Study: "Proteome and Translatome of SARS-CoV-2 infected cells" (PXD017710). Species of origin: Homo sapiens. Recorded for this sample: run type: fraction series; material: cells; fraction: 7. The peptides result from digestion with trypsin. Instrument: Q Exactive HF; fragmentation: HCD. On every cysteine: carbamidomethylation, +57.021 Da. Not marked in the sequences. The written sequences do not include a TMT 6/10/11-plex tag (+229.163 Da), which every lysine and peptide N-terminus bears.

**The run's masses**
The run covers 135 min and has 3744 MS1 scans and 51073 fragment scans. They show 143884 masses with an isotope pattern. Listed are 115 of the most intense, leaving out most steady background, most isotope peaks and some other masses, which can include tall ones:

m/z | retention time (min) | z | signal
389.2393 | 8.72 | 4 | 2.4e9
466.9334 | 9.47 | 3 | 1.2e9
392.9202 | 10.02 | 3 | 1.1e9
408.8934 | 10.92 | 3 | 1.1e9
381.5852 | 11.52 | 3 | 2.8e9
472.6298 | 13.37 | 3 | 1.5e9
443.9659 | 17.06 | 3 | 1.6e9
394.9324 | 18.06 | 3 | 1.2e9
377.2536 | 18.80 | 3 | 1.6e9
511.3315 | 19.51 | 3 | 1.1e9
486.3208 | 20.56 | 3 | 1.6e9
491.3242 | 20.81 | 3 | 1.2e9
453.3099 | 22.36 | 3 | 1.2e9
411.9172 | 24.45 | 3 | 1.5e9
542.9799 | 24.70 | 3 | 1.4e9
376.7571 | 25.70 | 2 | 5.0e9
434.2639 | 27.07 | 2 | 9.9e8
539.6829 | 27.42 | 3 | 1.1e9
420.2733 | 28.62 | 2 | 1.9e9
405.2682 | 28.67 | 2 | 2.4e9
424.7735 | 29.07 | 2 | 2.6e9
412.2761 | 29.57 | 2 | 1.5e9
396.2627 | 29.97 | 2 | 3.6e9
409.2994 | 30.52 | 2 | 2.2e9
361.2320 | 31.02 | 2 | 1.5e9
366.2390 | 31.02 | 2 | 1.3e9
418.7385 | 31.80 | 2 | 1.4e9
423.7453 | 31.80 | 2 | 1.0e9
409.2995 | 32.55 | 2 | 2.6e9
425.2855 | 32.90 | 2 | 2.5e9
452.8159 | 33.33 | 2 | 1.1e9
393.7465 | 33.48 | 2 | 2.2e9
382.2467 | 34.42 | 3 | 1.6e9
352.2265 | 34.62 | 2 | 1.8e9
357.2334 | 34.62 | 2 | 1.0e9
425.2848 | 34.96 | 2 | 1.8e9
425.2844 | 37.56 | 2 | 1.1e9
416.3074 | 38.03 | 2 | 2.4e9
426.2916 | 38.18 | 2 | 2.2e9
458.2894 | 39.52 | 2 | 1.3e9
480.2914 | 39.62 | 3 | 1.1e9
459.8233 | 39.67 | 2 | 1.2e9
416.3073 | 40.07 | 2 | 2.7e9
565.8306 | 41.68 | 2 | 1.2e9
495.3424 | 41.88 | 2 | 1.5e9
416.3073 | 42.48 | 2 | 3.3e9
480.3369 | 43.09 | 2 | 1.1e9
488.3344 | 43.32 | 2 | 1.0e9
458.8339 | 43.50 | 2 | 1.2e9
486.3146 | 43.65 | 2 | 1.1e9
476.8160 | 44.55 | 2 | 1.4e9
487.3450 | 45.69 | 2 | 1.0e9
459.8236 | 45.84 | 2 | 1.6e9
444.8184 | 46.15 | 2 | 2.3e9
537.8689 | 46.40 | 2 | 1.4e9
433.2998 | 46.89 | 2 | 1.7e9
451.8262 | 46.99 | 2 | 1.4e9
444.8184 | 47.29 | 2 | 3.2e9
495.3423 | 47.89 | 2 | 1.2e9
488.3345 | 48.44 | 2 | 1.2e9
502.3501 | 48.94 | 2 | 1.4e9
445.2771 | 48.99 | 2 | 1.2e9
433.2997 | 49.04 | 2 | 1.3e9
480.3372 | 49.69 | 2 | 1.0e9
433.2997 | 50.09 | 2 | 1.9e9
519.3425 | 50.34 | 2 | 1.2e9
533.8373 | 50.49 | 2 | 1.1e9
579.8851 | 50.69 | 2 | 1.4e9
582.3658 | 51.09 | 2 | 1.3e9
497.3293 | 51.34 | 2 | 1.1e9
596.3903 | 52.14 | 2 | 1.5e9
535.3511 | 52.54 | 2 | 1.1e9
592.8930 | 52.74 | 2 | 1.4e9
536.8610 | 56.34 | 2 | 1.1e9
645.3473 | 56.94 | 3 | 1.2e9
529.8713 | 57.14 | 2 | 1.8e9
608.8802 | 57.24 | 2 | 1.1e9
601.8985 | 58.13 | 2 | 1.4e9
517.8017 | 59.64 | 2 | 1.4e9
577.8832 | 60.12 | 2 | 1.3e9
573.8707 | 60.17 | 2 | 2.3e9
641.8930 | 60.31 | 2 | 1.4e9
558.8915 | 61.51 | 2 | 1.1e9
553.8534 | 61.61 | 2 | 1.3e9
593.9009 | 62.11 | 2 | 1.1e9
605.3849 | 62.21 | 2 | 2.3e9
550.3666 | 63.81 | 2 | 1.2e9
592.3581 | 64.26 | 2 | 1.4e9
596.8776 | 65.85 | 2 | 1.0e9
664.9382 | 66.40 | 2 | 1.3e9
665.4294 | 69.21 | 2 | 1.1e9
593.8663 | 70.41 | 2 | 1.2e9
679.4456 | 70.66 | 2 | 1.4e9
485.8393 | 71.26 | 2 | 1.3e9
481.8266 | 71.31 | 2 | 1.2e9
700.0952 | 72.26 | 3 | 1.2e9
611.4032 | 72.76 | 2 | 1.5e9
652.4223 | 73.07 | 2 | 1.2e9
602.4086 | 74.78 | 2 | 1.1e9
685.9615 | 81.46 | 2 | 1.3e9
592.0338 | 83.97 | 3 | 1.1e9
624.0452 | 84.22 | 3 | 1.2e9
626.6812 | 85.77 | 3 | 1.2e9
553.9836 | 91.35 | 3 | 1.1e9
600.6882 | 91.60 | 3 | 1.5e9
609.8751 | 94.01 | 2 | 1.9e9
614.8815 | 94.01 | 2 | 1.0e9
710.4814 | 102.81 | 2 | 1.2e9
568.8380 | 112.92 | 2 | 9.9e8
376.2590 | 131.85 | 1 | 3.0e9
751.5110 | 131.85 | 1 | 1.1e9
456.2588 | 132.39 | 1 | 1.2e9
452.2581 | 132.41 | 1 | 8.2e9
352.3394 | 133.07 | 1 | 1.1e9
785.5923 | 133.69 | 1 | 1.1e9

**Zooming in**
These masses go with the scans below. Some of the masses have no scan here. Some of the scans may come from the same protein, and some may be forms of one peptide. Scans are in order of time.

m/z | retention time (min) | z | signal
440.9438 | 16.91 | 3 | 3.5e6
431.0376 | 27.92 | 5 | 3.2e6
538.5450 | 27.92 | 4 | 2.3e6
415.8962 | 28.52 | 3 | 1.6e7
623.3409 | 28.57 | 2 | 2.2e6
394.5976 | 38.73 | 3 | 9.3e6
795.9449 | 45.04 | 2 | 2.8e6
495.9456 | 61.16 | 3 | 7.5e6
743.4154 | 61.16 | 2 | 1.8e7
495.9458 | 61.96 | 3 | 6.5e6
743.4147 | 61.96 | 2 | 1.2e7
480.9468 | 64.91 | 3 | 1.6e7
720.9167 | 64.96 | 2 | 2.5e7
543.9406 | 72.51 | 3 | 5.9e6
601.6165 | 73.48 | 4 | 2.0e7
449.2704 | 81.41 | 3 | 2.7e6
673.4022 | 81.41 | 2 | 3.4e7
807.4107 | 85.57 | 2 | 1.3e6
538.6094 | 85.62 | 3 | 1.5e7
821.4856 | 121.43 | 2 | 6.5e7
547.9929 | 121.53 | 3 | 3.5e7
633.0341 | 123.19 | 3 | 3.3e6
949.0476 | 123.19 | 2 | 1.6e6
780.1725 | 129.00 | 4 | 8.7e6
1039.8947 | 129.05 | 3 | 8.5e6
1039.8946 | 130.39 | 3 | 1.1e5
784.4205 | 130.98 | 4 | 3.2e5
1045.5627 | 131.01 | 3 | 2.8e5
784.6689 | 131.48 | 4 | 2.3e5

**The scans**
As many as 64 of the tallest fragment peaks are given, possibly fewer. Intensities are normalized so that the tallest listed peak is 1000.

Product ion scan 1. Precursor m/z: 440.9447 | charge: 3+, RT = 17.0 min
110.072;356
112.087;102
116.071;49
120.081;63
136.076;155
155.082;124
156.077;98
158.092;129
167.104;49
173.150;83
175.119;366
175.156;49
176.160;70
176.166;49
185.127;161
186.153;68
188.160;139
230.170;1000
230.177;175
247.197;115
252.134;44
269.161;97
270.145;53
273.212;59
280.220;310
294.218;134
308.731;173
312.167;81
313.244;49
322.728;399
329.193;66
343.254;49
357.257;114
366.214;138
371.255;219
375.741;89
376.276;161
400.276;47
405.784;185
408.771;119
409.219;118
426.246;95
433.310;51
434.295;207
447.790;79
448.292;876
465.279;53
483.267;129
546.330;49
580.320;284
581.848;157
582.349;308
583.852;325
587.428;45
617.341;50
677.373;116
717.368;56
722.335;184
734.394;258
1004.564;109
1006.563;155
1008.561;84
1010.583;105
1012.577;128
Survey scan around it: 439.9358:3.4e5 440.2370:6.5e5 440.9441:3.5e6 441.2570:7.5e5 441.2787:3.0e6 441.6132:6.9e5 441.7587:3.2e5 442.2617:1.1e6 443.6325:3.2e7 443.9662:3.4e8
Rank 1: KGPPGPPGR
Match probability: 0.99
Other contenders: n/a
Assignments: 112.087 is imm(R-NH3); 158.092 is y1-NH3+; 175.119 is y1+; 230.170 is cleaved tag; 252.134 is internal GPP; 294.218 is b1++; 312.167 is y3-NH3+; 322.728 is b2++; 329.193 is y3+; 371.255 is b3++; 409.219 is y4-NH3+; 426.246 is y4+; 448.292 is b5++; 483.267 is y5+; 580.320 is y6+; 587.428 is b1+; 677.373 is y7+; 717.368 is y8-NH3+; 734.394 is y8+

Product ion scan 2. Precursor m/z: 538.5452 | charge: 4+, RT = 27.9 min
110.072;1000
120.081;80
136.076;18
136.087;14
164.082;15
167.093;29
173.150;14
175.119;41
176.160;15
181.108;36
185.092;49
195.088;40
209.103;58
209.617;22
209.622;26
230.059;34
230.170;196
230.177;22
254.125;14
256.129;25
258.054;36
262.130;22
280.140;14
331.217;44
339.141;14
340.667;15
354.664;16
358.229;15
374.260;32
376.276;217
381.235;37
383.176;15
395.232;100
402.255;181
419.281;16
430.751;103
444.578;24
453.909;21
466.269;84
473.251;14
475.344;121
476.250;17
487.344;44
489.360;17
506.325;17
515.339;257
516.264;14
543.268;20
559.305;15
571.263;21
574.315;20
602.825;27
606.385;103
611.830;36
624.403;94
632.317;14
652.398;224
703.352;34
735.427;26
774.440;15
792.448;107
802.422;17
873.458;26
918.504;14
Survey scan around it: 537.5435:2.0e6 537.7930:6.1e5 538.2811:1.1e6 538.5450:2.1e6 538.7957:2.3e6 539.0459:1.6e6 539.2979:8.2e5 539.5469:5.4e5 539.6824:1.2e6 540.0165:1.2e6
Rank 1: TALHHAAFSGHGEMVK
Match probability: 0.99
Other contenders: n/a
Assignments: 110.072 is imm(H); 120.081 is imm(F); 167.093 is internal GH-CO; 181.108 is internal HA-CO; 195.088 is internal GH; 209.103 is internal HA; 230.170 is cleaved tag; 280.140 is internal HAA; 331.217 is b1+; 339.141 is internal SGHG; 374.260 is a2+; 376.276 is y1+; 395.232 is b5++; 402.255 is b2+; 430.751 is b6++; 453.909 is b11+++; 466.269 is b7++; 475.344 is y2+; 487.344 is a3+; 515.339 is b3+; 574.315 is b9-H2O++; 602.825 is b10-H2O++; 606.385 is y3+; 611.830 is b10++; 624.403 is a4+; 652.398 is b4+; 735.427 is y4+; 774.440 is y5-H2O+; 792.448 is y5+

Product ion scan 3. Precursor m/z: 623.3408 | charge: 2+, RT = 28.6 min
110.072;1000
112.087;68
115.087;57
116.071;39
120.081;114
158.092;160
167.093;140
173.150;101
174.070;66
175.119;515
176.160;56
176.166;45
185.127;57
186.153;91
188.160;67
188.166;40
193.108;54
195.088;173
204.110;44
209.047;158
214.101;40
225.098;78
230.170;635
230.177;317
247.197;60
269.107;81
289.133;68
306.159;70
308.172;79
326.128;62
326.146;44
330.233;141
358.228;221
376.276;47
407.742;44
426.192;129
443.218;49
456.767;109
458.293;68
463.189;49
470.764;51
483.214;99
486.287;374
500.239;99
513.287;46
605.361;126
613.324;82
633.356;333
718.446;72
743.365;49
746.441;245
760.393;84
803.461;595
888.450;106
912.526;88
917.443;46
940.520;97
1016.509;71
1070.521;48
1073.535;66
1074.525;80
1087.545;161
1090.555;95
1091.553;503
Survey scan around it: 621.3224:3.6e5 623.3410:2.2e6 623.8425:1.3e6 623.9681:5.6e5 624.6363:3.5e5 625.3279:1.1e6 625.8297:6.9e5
Rank 1: QQFLGHMR
Match probability: 0.99
Other contenders: n/a
Assignments: 110.072 is imm(H); 112.087 is imm(R-NH3); 120.081 is imm(F); 158.092 is y1-NH3+; 167.093 is internal GH-CO; 175.119 is y1+; 195.088 is internal GH; 230.170 is cleaved tag; 269.107 is internal HM; 289.133 is y2-NH3+; 306.159 is y2+; 308.172 is internal LGH; 326.128 is internal GHM; 330.233 is a1+; 358.228 is b1+; 426.192 is y3-NH3+; 443.218 is y3+; 458.293 is a2+; 470.764 is b6++; 483.214 is y4-NH3+; 486.287 is b2+; 500.239 is y4+; 605.361 is a3+; 613.324 is y5+; 633.356 is b3+; 718.446 is a4+; 743.365 is y6-NH3+; 746.441 is b4+; 760.393 is y6+; 803.461 is b5+; 888.450 is y7+; 912.526 is a6+; 940.520 is b6+

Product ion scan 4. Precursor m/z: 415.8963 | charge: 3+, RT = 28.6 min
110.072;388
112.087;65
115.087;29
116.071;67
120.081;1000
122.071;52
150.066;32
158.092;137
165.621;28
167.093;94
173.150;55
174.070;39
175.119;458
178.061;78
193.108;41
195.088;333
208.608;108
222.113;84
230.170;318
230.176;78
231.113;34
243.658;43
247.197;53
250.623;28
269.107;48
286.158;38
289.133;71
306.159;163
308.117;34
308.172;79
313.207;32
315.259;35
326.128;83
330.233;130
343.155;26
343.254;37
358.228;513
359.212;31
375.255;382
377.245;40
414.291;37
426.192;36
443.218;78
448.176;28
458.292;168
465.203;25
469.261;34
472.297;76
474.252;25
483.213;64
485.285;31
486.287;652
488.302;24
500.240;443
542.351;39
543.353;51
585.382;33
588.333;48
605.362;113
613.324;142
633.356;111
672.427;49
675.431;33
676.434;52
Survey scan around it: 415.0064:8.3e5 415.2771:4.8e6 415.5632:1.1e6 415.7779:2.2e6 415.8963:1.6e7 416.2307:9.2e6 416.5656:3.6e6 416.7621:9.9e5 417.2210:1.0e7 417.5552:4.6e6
The same neutral mass as scan 3, at another charge and at about the same time. Shared peaks include that scan's b1+, b2+, b3+, y1+, y2+, y3+, y4+ and y5+.
Rank 1: QQFLGHMR
Match probability: 0.99
Other contenders: n/a
Assignments: 110.072 is imm(H); 112.087 is imm(R-NH3); 120.081 is imm(F); 158.092 is y1-NH3+; 167.093 is internal GH-CO; 175.119 is y1+; 195.088 is internal GH; 222.113 is y3++; 230.170 is cleaved tag; 250.623 is y4++; 269.107 is internal HM; 289.133 is y2-NH3+; 306.159 is y2+; 308.172 is internal LGH; 326.128 is internal GHM; 330.233 is a1+; 358.228 is b1+; 426.192 is y3-NH3+; 443.218 is y3+; 458.292 is a2+; 469.261 is b2-NH3+; 483.213 is y4-NH3+; 486.287 is b2+; 500.240 is y4+; 605.362 is a3+; 613.324 is y5+; 633.356 is b3+

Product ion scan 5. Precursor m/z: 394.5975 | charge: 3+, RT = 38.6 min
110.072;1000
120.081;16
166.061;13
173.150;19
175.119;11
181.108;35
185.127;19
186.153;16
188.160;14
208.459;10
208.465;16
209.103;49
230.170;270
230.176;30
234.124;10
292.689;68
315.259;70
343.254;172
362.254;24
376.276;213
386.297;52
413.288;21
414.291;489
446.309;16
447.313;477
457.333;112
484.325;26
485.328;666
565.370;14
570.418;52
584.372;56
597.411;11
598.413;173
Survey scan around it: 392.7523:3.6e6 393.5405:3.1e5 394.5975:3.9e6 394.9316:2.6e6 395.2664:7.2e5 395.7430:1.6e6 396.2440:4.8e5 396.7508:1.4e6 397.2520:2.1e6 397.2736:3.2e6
Rank 1: LAALHAK
Match probability: 0.99
Other contenders: n/a
Assignments: 110.072 is imm(H); 181.108 is internal HA-CO; 185.127 is internal AL; 209.103 is internal HA; 230.170 is cleaved tag; 292.689 is y3++; 315.259 is a1+; 343.254 is b1+; 376.276 is y1+; 386.297 is a2+; 414.291 is b2+; 447.313 is y2+; 457.333 is a3+; 485.328 is b3+; 570.418 is a4+; 584.372 is y3+; 598.413 is b4+

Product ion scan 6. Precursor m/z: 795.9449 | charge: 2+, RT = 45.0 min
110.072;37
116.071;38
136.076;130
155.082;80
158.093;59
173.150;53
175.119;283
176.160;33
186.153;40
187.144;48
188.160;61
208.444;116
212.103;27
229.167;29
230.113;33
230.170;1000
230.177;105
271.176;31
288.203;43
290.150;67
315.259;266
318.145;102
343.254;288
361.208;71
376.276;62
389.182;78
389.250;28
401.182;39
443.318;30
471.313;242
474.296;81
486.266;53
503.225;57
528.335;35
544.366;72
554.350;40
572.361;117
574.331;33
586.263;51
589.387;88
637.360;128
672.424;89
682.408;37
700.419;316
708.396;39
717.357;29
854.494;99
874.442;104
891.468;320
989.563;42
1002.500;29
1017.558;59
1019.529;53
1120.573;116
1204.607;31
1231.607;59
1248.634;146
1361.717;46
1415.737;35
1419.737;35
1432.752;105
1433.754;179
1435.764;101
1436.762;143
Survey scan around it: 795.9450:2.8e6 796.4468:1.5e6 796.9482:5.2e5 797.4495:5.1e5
Rank 1: IQTQPGYANTLR
Match probability: 0.99
Other contenders: n/a
Assignments: 136.076 is imm(Y); 155.082 is internal PG; 158.093 is y1-NH3+; 175.119 is y1+; 212.103 is internal QT-H2O; 230.113 is internal QT; 230.170 is cleaved tag; 271.176 is y2-NH3+; 288.203 is y2+; 315.259 is a1+; 318.145 is internal PGY; 343.254 is b1+; 389.182 is internal PGYA; 389.250 is y3+; 443.318 is a2+; 471.313 is b2+; 486.266 is y4-NH3+; 503.225 is internal PGYAN; 544.366 is a3+; 554.350 is b3-H2O+; 572.361 is b3+; 574.331 is y5+; 672.424 is a4+; 682.408 is b4-H2O+; 700.419 is b4+; 854.494 is b6+; 874.442 is y8-NH3+; 891.468 is y8+; 989.563 is a7+; 1002.500 is y9-NH3+; 1017.558 is b7+; 1019.529 is y9+; 1120.573 is y10+; 1231.607 is y11-NH3+; 1248.634 is y11+

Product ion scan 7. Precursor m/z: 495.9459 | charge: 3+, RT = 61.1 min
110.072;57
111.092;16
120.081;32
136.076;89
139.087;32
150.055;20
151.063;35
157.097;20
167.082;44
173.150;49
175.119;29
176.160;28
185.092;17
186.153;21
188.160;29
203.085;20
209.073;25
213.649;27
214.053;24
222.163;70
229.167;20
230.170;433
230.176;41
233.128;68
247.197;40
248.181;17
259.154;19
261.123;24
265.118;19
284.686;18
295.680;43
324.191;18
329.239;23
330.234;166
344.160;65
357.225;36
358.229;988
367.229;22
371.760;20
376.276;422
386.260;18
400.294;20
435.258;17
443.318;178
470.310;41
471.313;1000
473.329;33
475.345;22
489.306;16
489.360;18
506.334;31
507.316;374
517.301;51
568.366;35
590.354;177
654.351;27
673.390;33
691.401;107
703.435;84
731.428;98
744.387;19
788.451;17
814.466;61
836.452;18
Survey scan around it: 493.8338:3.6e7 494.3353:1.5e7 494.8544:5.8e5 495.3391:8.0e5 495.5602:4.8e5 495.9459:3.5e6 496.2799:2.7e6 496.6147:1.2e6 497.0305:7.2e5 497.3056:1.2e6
Rank 1: QIPYTM[Oxidation]MK
Match probability: 0.99
Other contenders: n/a
Assignments: 136.076 is imm(Y); 230.170 is cleaved tag; 233.128 is internal PY-CO; 261.123 is internal PY; 265.118 is internal YT; 330.234 is a1+; 358.229 is b1+; 376.276 is y1+; 443.318 is a2+; 471.313 is b2+; 489.306 is y2-H2O+; 507.316 is y2+; 568.366 is b3+; 590.354 is y3-CH4SO+; 654.351 is y3+; 691.401 is y4-CH4SO+; 703.435 is a4+; 731.428 is b4+; 814.466 is b5-H2O+

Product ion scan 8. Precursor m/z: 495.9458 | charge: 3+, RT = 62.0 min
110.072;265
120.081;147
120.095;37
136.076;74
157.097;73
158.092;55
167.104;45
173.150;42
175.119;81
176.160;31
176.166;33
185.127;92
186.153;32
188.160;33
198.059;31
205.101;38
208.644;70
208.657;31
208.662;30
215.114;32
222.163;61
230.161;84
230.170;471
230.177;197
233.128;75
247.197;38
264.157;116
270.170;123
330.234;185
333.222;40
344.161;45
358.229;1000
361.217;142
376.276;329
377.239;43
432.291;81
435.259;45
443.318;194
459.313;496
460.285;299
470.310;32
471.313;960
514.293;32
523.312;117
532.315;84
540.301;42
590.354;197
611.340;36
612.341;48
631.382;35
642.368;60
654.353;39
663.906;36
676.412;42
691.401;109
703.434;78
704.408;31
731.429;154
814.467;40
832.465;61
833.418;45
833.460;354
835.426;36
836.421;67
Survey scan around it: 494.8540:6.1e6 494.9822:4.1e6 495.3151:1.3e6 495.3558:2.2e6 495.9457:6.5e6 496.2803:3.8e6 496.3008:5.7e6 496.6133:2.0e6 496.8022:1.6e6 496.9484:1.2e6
The same precursor as scan 7. A modification may sit on another residue here, which would move the fragments between the two sites. Shared peaks include scan 7's b1+, b2+, b4+, y1+ and y3+.
Rank 1: QIPYTMM[Oxidation]K
Match probability: 0.95
Other contenders: n/a
Assignments: 136.076 is imm(Y); 230.170 is cleaved tag; 330.234 is a1+; 358.229 is b1+; 376.276 is y1+; 443.318 is a2+; 459.313 is y2-CH4SO+; 471.313 is b2+; 523.312 is y2+; 590.354 is y3-CH4SO+; 654.353 is y3+; 691.401 is y4-CH4SO+; 703.434 is a4+; 731.429 is b4+; 814.467 is b5-H2O+

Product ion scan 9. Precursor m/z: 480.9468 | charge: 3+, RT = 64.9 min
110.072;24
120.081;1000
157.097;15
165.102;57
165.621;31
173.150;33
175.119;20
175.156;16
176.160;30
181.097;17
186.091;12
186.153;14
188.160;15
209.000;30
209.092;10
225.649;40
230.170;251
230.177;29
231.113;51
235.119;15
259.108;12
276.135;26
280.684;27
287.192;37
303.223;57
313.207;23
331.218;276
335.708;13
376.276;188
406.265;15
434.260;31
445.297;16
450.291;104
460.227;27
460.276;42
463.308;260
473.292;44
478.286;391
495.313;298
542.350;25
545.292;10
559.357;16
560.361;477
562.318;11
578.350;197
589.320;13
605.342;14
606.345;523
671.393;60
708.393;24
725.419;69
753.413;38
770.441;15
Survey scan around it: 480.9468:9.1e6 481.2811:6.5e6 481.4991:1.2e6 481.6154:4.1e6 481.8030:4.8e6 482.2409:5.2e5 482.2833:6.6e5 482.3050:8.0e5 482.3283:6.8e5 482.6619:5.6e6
Rank 1: TFQFQPSK
Match probability: 0.99
Other contenders: n/a
Assignments: 120.081 is imm(F); 230.170 is cleaved tag; 276.135 is internal FQ; 280.684 is y3++; 303.223 is a1+; 331.218 is b1+; 335.708 is y4-H2O++; 376.276 is y1+; 445.297 is y2-H2O+; 450.291 is a2+; 460.276 is b2-H2O+; 463.308 is y2+; 478.286 is b2+; 542.350 is y3-H2O+; 560.361 is y3+; 578.350 is a3+; 589.320 is b3-NH3+; 606.345 is b3+; 671.393 is y4-NH3+; 725.419 is a4+; 753.413 is b4+

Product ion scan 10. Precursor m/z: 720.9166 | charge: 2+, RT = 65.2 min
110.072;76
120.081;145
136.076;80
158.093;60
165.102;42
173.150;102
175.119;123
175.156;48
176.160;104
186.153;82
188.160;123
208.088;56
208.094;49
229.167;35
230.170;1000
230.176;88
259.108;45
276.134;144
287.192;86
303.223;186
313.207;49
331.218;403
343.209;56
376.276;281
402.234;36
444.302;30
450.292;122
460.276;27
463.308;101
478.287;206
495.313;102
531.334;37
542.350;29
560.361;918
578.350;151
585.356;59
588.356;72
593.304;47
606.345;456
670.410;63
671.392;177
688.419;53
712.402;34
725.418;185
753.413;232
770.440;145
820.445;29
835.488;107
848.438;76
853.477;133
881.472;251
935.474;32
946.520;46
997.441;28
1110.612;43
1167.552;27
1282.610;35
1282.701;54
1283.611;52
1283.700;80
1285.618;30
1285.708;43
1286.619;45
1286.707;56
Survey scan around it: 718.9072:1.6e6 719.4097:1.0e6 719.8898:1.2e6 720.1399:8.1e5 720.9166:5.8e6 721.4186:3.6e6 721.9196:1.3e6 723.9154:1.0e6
Same neutral mass as scan 9, in a different charge state and at about the same time. Recurring here: scan 9's b1+, b2+, b3+, b4+, y1+, y2+ and y3+.
Rank 1: TFQFQPSK
Match probability: 0.99
Other contenders: n/a
Assignments: 120.081 is imm(F); 230.170 is cleaved tag; 276.134 is internal FQ; 303.223 is a1+; 331.218 is b1+; 376.276 is y1+; 450.292 is a2+; 460.276 is b2-H2O+; 463.308 is y2+; 478.287 is b2+; 542.350 is y3-H2O+; 560.361 is y3+; 578.350 is a3+; 606.345 is b3+; 670.410 is y4-H2O+; 671.392 is y4-NH3+; 688.419 is y4+; 712.402 is p-NH3++; 725.418 is a4+; 753.413 is b4+; 835.488 is y5+; 853.477 is a5+; 881.472 is b5+; 946.520 is y6-NH3+; 1110.612 is y7+

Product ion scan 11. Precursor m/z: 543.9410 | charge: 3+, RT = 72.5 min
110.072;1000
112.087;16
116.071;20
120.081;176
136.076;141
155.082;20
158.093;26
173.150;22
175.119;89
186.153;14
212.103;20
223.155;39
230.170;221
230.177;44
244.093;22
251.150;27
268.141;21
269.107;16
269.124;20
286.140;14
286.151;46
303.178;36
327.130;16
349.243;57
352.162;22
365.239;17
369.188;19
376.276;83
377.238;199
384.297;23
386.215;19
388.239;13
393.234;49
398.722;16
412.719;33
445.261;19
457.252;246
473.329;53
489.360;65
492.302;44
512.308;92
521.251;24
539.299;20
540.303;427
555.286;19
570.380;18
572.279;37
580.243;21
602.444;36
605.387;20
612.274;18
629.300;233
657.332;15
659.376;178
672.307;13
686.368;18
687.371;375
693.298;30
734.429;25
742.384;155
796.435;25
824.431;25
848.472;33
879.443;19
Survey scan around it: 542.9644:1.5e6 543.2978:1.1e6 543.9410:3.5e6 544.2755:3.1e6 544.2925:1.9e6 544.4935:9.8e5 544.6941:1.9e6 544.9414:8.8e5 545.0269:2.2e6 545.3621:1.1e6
Rank 1: FYFHLGDAM[Oxidation]QR
Match probability: 0.99
Other contenders: n/a
Assignments: 110.072 is imm(H); 112.087 is imm(R-NH3); 120.081 is imm(F); 136.076 is imm(Y); 158.093 is y1-NH3+; 175.119 is y1+; 223.155 is internal HL-CO; 230.170 is cleaved tag; 244.093 is internal GDA; 251.150 is internal HL; 286.140 is internal LGD; 286.151 is y2-NH3+; 303.178 is y2+; 349.243 is a1+; 377.238 is b1+; 386.215 is y3-CH4SO+; 412.719 is b4++; 457.252 is y4-CH4SO+; 512.308 is a2+; 521.251 is y4+; 540.303 is b2+; 555.286 is b7++; 572.279 is y5-CH4SO+; 629.300 is y6-CH4SO+; 659.376 is a3+; 687.371 is b3+; 693.298 is y6+; 742.384 is y7-CH4SO+; 796.435 is a4+; 824.431 is b4+; 879.443 is y8-CH4SO+

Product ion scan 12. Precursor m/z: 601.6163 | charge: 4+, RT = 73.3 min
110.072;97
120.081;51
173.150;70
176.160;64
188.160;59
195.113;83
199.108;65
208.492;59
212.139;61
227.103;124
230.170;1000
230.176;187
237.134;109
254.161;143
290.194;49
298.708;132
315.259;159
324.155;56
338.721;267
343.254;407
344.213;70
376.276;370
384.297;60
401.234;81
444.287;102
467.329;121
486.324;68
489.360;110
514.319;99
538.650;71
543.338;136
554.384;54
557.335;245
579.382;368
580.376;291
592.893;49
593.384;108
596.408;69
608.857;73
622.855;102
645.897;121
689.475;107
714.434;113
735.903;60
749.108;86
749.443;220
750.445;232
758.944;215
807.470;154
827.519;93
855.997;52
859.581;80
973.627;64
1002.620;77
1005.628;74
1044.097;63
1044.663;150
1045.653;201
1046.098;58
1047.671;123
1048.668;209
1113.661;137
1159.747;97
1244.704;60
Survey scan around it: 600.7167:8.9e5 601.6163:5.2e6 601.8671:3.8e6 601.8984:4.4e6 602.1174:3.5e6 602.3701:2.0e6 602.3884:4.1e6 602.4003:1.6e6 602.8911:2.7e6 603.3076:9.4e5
Rank 1: LPRPPPPEMPESLKK
Match probability: 0.98
Other contenders: n/a
Assignments: 195.113 is internal PP; 199.108 is internal PE-CO; 227.103 is internal PE; 230.170 is cleaved tag; 254.161 is internal PR; 290.194 is b3-NH3++; 298.708 is b3++; 315.259 is a1+; 324.155 is internal PPE; 338.721 is b4-NH3++; 343.254 is b1+; 376.276 is y1+; 444.287 is b6++; 467.329 is y4++; 538.650 is y10+++; 557.335 is b8++; 579.382 is b3-NH3+; 580.376 is y6++; 596.408 is b3+; 622.855 is b9++; 645.897 is y7++; 735.903 is b11++; 758.944 is y9++; 807.470 is y10++; 855.997 is y11++; 1113.661 is b8+; 1159.747 is y6+; 1244.704 is b9+

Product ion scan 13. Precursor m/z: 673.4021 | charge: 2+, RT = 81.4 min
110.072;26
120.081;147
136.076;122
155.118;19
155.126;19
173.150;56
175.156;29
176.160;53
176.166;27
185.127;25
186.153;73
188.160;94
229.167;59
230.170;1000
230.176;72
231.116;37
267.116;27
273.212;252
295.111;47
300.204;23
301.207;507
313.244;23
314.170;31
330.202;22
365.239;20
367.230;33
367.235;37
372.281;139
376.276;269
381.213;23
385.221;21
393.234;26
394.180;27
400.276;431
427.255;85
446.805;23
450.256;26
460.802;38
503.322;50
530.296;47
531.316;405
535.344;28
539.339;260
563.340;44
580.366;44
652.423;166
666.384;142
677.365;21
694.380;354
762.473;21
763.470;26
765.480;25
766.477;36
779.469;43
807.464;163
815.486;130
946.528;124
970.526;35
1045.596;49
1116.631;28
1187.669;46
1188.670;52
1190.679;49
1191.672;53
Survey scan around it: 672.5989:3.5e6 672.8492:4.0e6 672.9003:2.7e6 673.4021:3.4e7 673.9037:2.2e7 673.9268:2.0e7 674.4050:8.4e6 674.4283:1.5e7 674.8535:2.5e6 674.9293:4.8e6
Rank 1: AVMYLYK
Match probability: 0.99
Other contenders: n/a
Assignments: 136.076 is imm(Y); 230.170 is cleaved tag; 231.116 is internal VM; 267.116 is internal MY-CO; 273.212 is a1+; 295.111 is internal MY; 301.207 is b1+; 372.281 is a2+; 376.276 is y1+; 394.180 is internal VMY; 400.276 is b2+; 503.322 is a3+; 531.316 is b3+; 539.339 is y2+; 652.423 is y3+; 666.384 is a4+; 694.380 is b4+; 779.469 is a5+; 807.464 is b5+; 815.486 is y4+; 946.528 is y5+; 970.526 is b6+; 1045.596 is y6+

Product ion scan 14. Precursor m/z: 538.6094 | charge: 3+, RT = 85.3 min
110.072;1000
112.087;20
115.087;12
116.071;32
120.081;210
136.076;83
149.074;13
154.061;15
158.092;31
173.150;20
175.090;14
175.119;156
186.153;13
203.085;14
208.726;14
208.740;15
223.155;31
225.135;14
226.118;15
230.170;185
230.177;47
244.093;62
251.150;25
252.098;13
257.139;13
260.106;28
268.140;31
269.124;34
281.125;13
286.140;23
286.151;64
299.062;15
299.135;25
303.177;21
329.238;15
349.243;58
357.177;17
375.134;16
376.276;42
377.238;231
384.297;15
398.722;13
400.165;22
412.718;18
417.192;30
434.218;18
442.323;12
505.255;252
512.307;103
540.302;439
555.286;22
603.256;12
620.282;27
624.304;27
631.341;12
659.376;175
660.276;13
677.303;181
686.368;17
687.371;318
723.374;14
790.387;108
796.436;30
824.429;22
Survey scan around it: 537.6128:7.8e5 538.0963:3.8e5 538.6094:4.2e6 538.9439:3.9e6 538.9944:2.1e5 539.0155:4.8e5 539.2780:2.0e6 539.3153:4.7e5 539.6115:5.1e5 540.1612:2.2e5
Against scan 11, this peptide measures about 15.99 Da lighter. Recurring here: scan 11's b1+, b2+, b3+, b4+, b4++, b7++, y1+ and y2+. Shifted by that mass: scan 11's y4+ to 505.255, y6+ to 677.303.
Rank 1: FYFHLGDAMQR
Match probability: 0.99
Other contenders: n/a
Assignments: 110.072 is imm(H); 112.087 is imm(R-NH3); 120.081 is imm(F); 136.076 is imm(Y); 158.092 is y1-NH3+; 175.090 is internal AM-CO; 175.119 is y1+; 203.085 is internal AM; 223.155 is internal HL-CO; 230.170 is cleaved tag; 244.093 is internal GDA; 251.150 is internal HL; 260.106 is internal MQ; 286.140 is internal LGD; 286.151 is y2-NH3+; 303.177 is y2+; 349.243 is a1+; 357.177 is internal LGDA; 375.134 is internal GDAM; 377.238 is b1+; 412.718 is b4++; 417.192 is y3-NH3+; 434.218 is y3+; 505.255 is y4+; 512.307 is a2+; 540.302 is b2+; 555.286 is b7++; 603.256 is y5-NH3+; 620.282 is y5+; 659.376 is a3+; 660.276 is y6-NH3+; 677.303 is y6+; 687.371 is b3+; 790.387 is y7+; 796.436 is a4+; 824.429 is b4+

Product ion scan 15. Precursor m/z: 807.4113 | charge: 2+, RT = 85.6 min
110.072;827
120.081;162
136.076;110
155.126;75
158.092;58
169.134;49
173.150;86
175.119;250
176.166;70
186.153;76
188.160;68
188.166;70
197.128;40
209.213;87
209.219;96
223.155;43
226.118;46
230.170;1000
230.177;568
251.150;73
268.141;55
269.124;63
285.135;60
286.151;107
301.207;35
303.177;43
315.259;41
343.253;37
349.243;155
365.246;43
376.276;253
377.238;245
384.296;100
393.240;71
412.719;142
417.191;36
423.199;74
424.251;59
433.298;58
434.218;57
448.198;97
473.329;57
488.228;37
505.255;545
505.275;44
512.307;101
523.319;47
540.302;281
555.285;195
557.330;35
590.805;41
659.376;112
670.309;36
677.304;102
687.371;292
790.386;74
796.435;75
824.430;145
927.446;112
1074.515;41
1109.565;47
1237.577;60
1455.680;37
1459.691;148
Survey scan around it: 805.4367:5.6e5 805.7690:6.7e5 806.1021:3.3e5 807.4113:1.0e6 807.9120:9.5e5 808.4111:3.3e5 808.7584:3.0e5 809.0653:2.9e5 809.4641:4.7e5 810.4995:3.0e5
The same neutral mass as scan 14, in a different charge state and at about the same time. Shared peaks include that scan's b4+, b7++, y1+, y2+, y3+, y4+, y6+ and y7+.
Rank 1: FYFHLGDAMQR
Match probability: 0.99
Other contenders: n/a
Assignments: 110.072 is imm(H); 120.081 is imm(F); 136.076 is imm(Y); 158.092 is y1-NH3+; 175.119 is y1+; 223.155 is internal HL-CO; 230.170 is cleaved tag; 251.150 is internal HL; 285.135 is internal FH; 286.151 is y2-NH3+; 303.177 is y2+; 349.243 is a1+; 377.238 is b1+; 417.191 is y3-NH3+; 423.199 is internal HLGD; 434.218 is y3+; 448.198 is internal YFH; 488.228 is y4-NH3+; 505.255 is y4+; 512.307 is a2+; 540.302 is b2+; 555.285 is b7++; 590.805 is b8++; 659.376 is a3+; 677.304 is y6+; 687.371 is b3+; 790.386 is y7+; 796.435 is a4+; 824.430 is b4+; 927.446 is y8+; 1074.515 is y9+; 1109.565 is b7+; 1237.577 is y10+

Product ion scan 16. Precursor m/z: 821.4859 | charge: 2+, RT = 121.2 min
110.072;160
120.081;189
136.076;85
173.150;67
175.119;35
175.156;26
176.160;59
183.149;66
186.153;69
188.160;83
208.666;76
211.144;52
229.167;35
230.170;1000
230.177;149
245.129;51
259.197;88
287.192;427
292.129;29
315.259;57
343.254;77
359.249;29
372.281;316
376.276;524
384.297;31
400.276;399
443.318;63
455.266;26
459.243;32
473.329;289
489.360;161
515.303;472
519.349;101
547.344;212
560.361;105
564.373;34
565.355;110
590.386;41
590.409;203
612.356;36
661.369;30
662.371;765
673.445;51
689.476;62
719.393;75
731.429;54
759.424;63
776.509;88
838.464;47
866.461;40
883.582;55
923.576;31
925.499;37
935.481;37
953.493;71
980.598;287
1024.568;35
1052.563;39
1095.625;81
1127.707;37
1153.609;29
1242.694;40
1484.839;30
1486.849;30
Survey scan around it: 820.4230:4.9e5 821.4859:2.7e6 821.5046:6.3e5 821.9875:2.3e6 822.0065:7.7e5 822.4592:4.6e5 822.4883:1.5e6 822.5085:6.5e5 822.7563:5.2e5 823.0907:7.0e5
Rank 1: GIFN[Deamidated]GFSVTLK
Match probability: 0.99
Other contenders: n/a
Assignments: 120.081 is imm(F); 230.170 is cleaved tag; 259.197 is a1+; 287.192 is b1+; 292.129 is internal GFS; 359.249 is y1-NH3+; 372.281 is a2+; 376.276 is y1+; 400.276 is b2+; 489.360 is y2+; 519.349 is a3+; 547.344 is b3+; 590.409 is y3+; 662.371 is b4+; 689.476 is y4+; 719.393 is b5+; 776.509 is y5+; 838.464 is a6+; 866.461 is b6+; 923.576 is y6+; 925.499 is a7+; 935.481 is b7-H2O+; 953.493 is b7+; 980.598 is y7+; 1024.568 is a8+; 1052.563 is b8+; 1095.625 is y8+; 1153.609 is b9+; 1242.694 is y9+

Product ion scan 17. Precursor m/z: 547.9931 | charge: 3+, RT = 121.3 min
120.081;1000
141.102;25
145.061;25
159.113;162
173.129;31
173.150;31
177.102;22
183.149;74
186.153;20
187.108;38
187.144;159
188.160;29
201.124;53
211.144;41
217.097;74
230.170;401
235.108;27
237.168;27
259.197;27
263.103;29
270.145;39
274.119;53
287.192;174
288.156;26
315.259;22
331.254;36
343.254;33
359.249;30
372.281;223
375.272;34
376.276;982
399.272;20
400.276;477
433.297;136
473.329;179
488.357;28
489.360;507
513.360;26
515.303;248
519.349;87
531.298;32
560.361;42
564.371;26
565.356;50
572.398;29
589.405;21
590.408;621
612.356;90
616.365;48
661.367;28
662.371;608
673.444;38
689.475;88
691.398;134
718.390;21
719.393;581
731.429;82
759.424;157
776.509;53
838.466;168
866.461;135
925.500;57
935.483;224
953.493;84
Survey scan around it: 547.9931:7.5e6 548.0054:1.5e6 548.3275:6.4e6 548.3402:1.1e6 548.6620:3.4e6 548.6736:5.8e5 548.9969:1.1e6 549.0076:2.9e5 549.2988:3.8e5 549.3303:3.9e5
The same neutral mass as scan 16, at another charge and at about the same time. Recurring here: that scan's b5+, b6+, b7+, y1+, y2+, y3+, y4+ and y5+.
Rank 1: GIFN[Deamidated]GFSVTLK
Match probability: 0.98
Other contenders: n/a
Assignments: 120.081 is imm(F); 159.113 is internal SV-CO; 173.129 is internal VT-CO; 187.108 is internal SV; 201.124 is internal VT; 217.097 is internal FS-H2O; 230.170 is cleaved tag; 235.108 is internal FS; 259.197 is a1+; 263.103 is internal FN[Deamidated]; 270.145 is internal SVT-H2O; 287.192 is b1+; 288.156 is internal SVT; 359.249 is y1-NH3+; 372.281 is a2+; 376.276 is y1+; 400.276 is b2+; 489.360 is y2+; 519.349 is a3+; 572.398 is y3-H2O+; 590.408 is y3+; 662.371 is b4+; 689.475 is y4+; 691.398 is a5+; 719.393 is b5+; 776.509 is y5+; 838.466 is a6+; 866.461 is b6+; 925.500 is a7+; 935.483 is b7-H2O+; 953.493 is b7+

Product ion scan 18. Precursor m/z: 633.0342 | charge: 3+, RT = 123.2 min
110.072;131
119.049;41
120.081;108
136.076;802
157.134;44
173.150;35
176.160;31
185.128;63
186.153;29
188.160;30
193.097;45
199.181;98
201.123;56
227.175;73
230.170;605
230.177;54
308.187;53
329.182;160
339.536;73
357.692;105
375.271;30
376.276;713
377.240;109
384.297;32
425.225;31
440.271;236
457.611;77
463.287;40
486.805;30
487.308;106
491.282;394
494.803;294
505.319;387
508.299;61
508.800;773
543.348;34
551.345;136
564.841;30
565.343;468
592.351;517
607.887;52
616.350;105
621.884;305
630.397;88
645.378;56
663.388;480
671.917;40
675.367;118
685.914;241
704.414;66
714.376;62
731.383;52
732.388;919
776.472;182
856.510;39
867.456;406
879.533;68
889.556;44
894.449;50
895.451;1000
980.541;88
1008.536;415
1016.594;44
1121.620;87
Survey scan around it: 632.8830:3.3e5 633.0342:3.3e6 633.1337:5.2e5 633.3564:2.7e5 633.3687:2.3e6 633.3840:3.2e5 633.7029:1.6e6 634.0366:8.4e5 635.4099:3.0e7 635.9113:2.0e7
Rank 1: FNPSGYLLLASEK
Match probability: 0.99
Other contenders: n/a
Assignments: 120.081 is imm(F); 136.076 is imm(Y); 157.134 is internal LA-CO; 185.128 is internal LA; 199.181 is internal LL-CO; 227.175 is internal LL; 230.170 is cleaved tag; 376.276 is y1+; 377.240 is b1+; 463.287 is a2+; 487.308 is y2-H2O+; 491.282 is b2+; 505.319 is y2+; 592.351 is y3+; 645.378 is y4-H2O+; 663.388 is y4+; 675.367 is b4+; 714.376 is b5-H2O+; 732.388 is b5+; 776.472 is y5+; 867.456 is a6+; 889.556 is y6+; 895.451 is b6+; 980.541 is a7+; 1008.536 is b7+; 1121.620 is b8+

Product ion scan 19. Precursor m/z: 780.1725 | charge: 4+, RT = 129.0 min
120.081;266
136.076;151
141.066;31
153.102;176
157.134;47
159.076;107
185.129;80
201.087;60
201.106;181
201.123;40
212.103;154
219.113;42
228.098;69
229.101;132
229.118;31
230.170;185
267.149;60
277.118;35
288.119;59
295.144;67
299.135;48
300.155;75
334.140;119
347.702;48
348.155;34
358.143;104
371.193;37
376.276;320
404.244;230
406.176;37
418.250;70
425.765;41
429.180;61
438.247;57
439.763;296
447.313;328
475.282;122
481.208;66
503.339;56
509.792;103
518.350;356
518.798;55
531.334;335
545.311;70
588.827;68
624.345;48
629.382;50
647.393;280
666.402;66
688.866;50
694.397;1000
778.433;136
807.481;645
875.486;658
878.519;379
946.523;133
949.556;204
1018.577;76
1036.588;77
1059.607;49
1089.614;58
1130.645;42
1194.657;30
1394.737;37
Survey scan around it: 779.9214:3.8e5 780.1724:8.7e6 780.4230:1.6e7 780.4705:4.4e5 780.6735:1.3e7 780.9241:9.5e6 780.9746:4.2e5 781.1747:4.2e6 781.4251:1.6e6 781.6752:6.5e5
Rank 1: TSLYLAASASAEFFADIALAPMEAAK
Match probability: 0.99
Other contenders: n/a
Assignments: 120.081 is imm(F); 136.076 is imm(Y); 141.066 is internal AS-H2O; 157.134 is internal LA-CO; 159.076 is internal AS; 185.129 is internal LA; 201.087 is internal AE; 201.106 is internal PM-CO; 201.123 is internal SL; 219.113 is internal FA; 229.101 is internal PM; 229.118 is internal DI; 230.170 is cleaved tag; 267.149 is internal FF-CO; 277.118 is internal EF; 288.119 is internal SAE; 295.144 is internal FF; 300.155 is internal ADI; 334.140 is internal FAD; 348.155 is internal AEF; 358.143 is internal PME; 371.193 is internal ADIA; 376.276 is y1+; 418.250 is b2+; 429.180 is internal APME; 438.247 is y6++; 447.313 is y2+; 481.208 is internal FFAD; 503.339 is a3+; 518.350 is y3+; 531.334 is b3+; 629.382 is y4-H2O+; 647.393 is y4+; 666.402 is a4+; 694.397 is b4+; 778.433 is y5+; 807.481 is b5+; 875.486 is y6+; 878.519 is b6+; 946.523 is y7+; 949.556 is b7+; 1018.577 is b8-H2O+; 1036.588 is b8+; 1059.607 is y8+; 1089.614 is b9-H2O+; 1130.645 is y9+; 1194.657 is b10+; 1394.737 is b12+

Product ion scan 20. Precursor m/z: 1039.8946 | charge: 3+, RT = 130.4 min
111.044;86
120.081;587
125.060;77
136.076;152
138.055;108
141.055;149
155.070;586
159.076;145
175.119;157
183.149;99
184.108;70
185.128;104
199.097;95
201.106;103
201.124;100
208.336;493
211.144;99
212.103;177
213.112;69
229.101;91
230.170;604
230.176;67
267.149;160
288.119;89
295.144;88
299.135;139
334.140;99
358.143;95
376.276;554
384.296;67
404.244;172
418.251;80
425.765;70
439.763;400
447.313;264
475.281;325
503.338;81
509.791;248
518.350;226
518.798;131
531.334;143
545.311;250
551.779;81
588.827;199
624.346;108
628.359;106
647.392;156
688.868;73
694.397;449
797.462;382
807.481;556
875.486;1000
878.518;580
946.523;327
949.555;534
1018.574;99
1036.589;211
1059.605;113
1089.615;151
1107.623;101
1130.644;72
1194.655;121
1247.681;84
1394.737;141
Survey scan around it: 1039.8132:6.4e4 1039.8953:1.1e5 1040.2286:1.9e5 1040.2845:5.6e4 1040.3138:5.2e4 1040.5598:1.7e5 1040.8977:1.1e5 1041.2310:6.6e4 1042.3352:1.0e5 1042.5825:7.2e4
The same neutral mass as scan 19, in a different charge state. The peaks in common include that scan's y1+, y2+, y3+, y4+, y6+, y7+, y8+ and y9+.
Rank 1: TSLYLAASASAEFFADIALAPMEAAK
Match probability: 0.99
Other contenders: n/a
Assignments: 120.081 is imm(F); 136.076 is imm(Y); 159.076 is internal AS; 185.128 is internal LA; 201.106 is internal PM-CO; 201.124 is internal SL; 229.101 is internal PM; 230.170 is cleaved tag; 267.149 is internal FF-CO; 288.119 is internal SAE; 295.144 is internal FF; 334.140 is internal FAD; 358.143 is internal PME; 376.276 is y1+; 418.251 is b2+; 447.313 is y2+; 503.338 is a3+; 518.350 is y3+; 531.334 is b3+; 647.392 is y4+; 694.397 is b4+; 807.481 is b5+; 875.486 is y6+; 878.518 is b6+; 946.523 is y7+; 949.555 is b7+; 1018.574 is b8-H2O+; 1036.589 is b8+; 1059.605 is y8+; 1089.615 is b9-H2O+; 1107.623 is b9+; 1130.644 is y9+; 1194.655 is b10+; 1247.681 is b11-H2O+; 1394.737 is b12+

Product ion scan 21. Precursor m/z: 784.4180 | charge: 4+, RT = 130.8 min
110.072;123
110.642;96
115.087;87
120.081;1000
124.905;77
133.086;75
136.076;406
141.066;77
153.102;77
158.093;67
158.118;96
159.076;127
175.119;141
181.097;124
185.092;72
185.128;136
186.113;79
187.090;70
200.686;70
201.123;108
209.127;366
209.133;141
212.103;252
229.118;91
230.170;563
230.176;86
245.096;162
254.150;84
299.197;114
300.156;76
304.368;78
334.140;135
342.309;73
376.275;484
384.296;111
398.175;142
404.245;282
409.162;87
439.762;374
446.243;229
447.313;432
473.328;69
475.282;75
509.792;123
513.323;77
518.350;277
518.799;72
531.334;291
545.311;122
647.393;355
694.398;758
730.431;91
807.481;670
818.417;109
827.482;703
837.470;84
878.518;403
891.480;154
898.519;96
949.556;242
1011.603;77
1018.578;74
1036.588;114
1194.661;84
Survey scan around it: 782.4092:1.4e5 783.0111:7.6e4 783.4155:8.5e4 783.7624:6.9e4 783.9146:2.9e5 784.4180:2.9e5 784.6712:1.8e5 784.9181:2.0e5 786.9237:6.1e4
Rank 1: TSLYLAASASAEFFADIALAPM[Oxidation]EAAK selected as M+1
Match probability: 0.90
Other contenders: n/a
Assignments: 120.081 is imm(F); 136.076 is imm(Y); 141.066 is internal AS-H2O; 159.076 is internal AS; 185.128 is internal LA; 201.123 is internal SL; 229.118 is internal DI; 230.170 is cleaved tag; 245.096 is internal PM[Oxidation]; 300.156 is internal ADI; 334.140 is internal FAD; 376.275 is y1+; 446.243 is y6++; 447.313 is y2+; 513.323 is b3-H2O+; 518.350 is y3+; 531.334 is b3+; 647.393 is y4+; 694.398 is b4+; 730.431 is y5-CH4SO+; 807.481 is b5+; 827.482 is y6-CH4SO+; 878.518 is b6+; 891.480 is y6+; 898.519 is y7-CH4SO+; 949.556 is b7+; 1011.603 is y8-CH4SO+; 1018.578 is b8-H2O+; 1036.588 is b8+; 1194.661 is b10+

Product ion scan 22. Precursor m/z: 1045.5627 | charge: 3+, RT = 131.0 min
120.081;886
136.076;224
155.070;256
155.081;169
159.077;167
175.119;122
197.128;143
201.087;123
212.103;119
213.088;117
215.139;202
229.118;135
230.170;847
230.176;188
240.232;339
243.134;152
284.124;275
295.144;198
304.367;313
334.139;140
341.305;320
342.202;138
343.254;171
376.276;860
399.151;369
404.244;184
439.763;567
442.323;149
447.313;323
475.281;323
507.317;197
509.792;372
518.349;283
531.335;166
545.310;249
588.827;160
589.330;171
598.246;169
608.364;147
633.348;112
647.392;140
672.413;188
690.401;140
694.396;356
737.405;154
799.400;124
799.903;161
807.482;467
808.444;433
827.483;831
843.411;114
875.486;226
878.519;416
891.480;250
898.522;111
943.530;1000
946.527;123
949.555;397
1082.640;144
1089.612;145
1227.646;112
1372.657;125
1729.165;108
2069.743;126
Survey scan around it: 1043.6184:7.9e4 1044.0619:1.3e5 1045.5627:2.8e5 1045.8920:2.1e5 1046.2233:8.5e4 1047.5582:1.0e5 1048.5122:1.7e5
Rank 1: TSLYLAASASAEFFADIALAPM[Oxidation]EAAK selected as M+1
Match probability: 0.90
Other contenders: n/a
Assignments: 120.081 is imm(F); 136.076 is imm(Y); 230.170 is cleaved tag; 334.139 is internal FAD; 376.276 is y1+; 447.313 is y2+; 518.349 is y3+; 531.335 is b3+; 647.392 is y4+; 694.396 is b4+; 807.482 is b5+; 827.483 is y6-CH4SO+; 878.519 is b6+; 891.480 is y6+; 898.522 is y7-CH4SO+; 949.555 is b7+; 1082.640 is y9-CH4SO+; 1089.612 is b9-H2O+

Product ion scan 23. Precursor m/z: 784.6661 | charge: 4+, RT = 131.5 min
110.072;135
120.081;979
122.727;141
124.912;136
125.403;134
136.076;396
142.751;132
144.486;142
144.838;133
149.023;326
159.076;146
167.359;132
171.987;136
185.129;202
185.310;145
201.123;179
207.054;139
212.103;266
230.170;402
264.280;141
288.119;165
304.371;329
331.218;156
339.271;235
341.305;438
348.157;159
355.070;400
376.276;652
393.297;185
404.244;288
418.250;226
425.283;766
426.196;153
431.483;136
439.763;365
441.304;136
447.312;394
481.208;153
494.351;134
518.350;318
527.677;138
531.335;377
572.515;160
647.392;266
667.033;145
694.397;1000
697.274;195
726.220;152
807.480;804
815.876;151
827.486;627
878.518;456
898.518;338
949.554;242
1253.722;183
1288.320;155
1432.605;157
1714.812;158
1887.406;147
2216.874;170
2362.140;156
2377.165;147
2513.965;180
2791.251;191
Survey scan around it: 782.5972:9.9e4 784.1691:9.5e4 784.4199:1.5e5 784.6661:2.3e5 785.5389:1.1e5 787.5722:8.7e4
Rank 1: TSLYLAASASAEFFADIALAPM[Oxidation]EAAK selected as M+2
Match probability: 0.90
Other contenders: n/a
Assignments: 120.081 is imm(F); 136.076 is imm(Y); 230.170 is cleaved tag; 288.119 is internal SAE; 331.218 is b1+; 348.157 is internal AEF; 376.276 is y1+; 418.250 is b2+; 447.312 is y2+; 481.208 is internal FFAD; 518.350 is y3+; 531.335 is b3+; 647.392 is y4+; 694.397 is b4+; 807.480 is b5+; 827.486 is y6-CH4SO+; 878.518 is b6+; 898.518 is y7-CH4SO+; 949.554 is b7+

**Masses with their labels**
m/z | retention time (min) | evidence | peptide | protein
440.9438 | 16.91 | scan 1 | KGPPGPPGR | CC2D1A
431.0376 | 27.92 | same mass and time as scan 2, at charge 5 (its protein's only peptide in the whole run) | TALHHAAFSGHGEMVK | ANKRD28 (rests on one peptide)
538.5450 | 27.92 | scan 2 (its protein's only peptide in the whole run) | TALHHAAFSGHGEMVK | ANKRD28 (rests on one peptide)
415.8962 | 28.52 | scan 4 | QQFLGHMR | ASPH
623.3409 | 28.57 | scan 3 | QQFLGHMR | ASPH
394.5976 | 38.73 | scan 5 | LAALHAK | CC2D1A
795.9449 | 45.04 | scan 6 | IQTQPGYANTLR | SLC25A3
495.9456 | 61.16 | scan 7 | QIPYTM[Oxidation]MK | SLC25A3
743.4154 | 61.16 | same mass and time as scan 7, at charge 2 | QIPYTM[Oxidation]MK | SLC25A3
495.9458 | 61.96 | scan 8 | QIPYTMM[Oxidation]K | SLC25A3
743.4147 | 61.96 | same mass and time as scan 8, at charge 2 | QIPYTMM[Oxidation]K | SLC25A3
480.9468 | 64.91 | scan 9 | TFQFQPSK | SCARB1
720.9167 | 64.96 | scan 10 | TFQFQPSK | SCARB1
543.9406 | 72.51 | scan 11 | FYFHLGDAM[Oxidation]QR | ASPH
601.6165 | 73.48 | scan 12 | LPRPPPPEMPESLKK | SLC25A3
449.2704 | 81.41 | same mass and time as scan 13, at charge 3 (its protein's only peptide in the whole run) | AVMYLYK | IWS1 (rests on one peptide)
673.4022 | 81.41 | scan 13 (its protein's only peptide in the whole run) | AVMYLYK | IWS1 (rests on one peptide)
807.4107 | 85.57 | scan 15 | FYFHLGDAMQR | ASPH
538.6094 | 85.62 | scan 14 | FYFHLGDAMQR | ASPH
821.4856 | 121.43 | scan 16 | GIFN[Deamidated]GFSVTLK | SLC25A3
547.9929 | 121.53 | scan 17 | GIFN[Deamidated]GFSVTLK | SLC25A3
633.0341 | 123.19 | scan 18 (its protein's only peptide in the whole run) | FNPSGYLLLASEK | FOXRED1 (rests on one peptide)
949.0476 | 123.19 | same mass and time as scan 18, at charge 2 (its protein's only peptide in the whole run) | FNPSGYLLLASEK | FOXRED1 (rests on one peptide)
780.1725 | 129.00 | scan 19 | TSLYLAASASAEFFADIALAPMEAAK | SLC25A3
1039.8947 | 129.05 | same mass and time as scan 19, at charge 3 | TSLYLAASASAEFFADIALAPMEAAK | SLC25A3
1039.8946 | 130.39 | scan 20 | TSLYLAASASAEFFADIALAPMEAAK | SLC25A3
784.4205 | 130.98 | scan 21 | TSLYLAASASAEFFADIALAPM[Oxidation]EAAK selected as M+1 | SLC25A3
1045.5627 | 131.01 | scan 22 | TSLYLAASASAEFFADIALAPM[Oxidation]EAAK selected as M+1 | SLC25A3
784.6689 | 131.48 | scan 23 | TSLYLAASASAEFFADIALAPM[Oxidation]EAAK selected as M+2 | SLC25A3

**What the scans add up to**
- Scans 1 and 5: 2 peptides of Coiled-coil and C2 domain-containing protein 1A (CC2D1A, Q6P1N0). These scans cover residues 5-13 and 269-275 of its 951 residues.
- Scans 3, 4, 11, 14 and 15: 2 peptides of Aspartyl/asparaginyl beta-hydroxylase (ASPH, Q12797). These scans cover residues 430-437 and 527-537 of its 758 residues.
- Scans 6, 7, 8, 12, 16, 17, 19, 20, 21, 22 and 23: 5 peptides of Solute carrier family 25 member 3 (SLC25A3, Q00325). These scans cover residues 102-112, 162-187, 190-201, 227-234 and 342-356 of its 362 residues.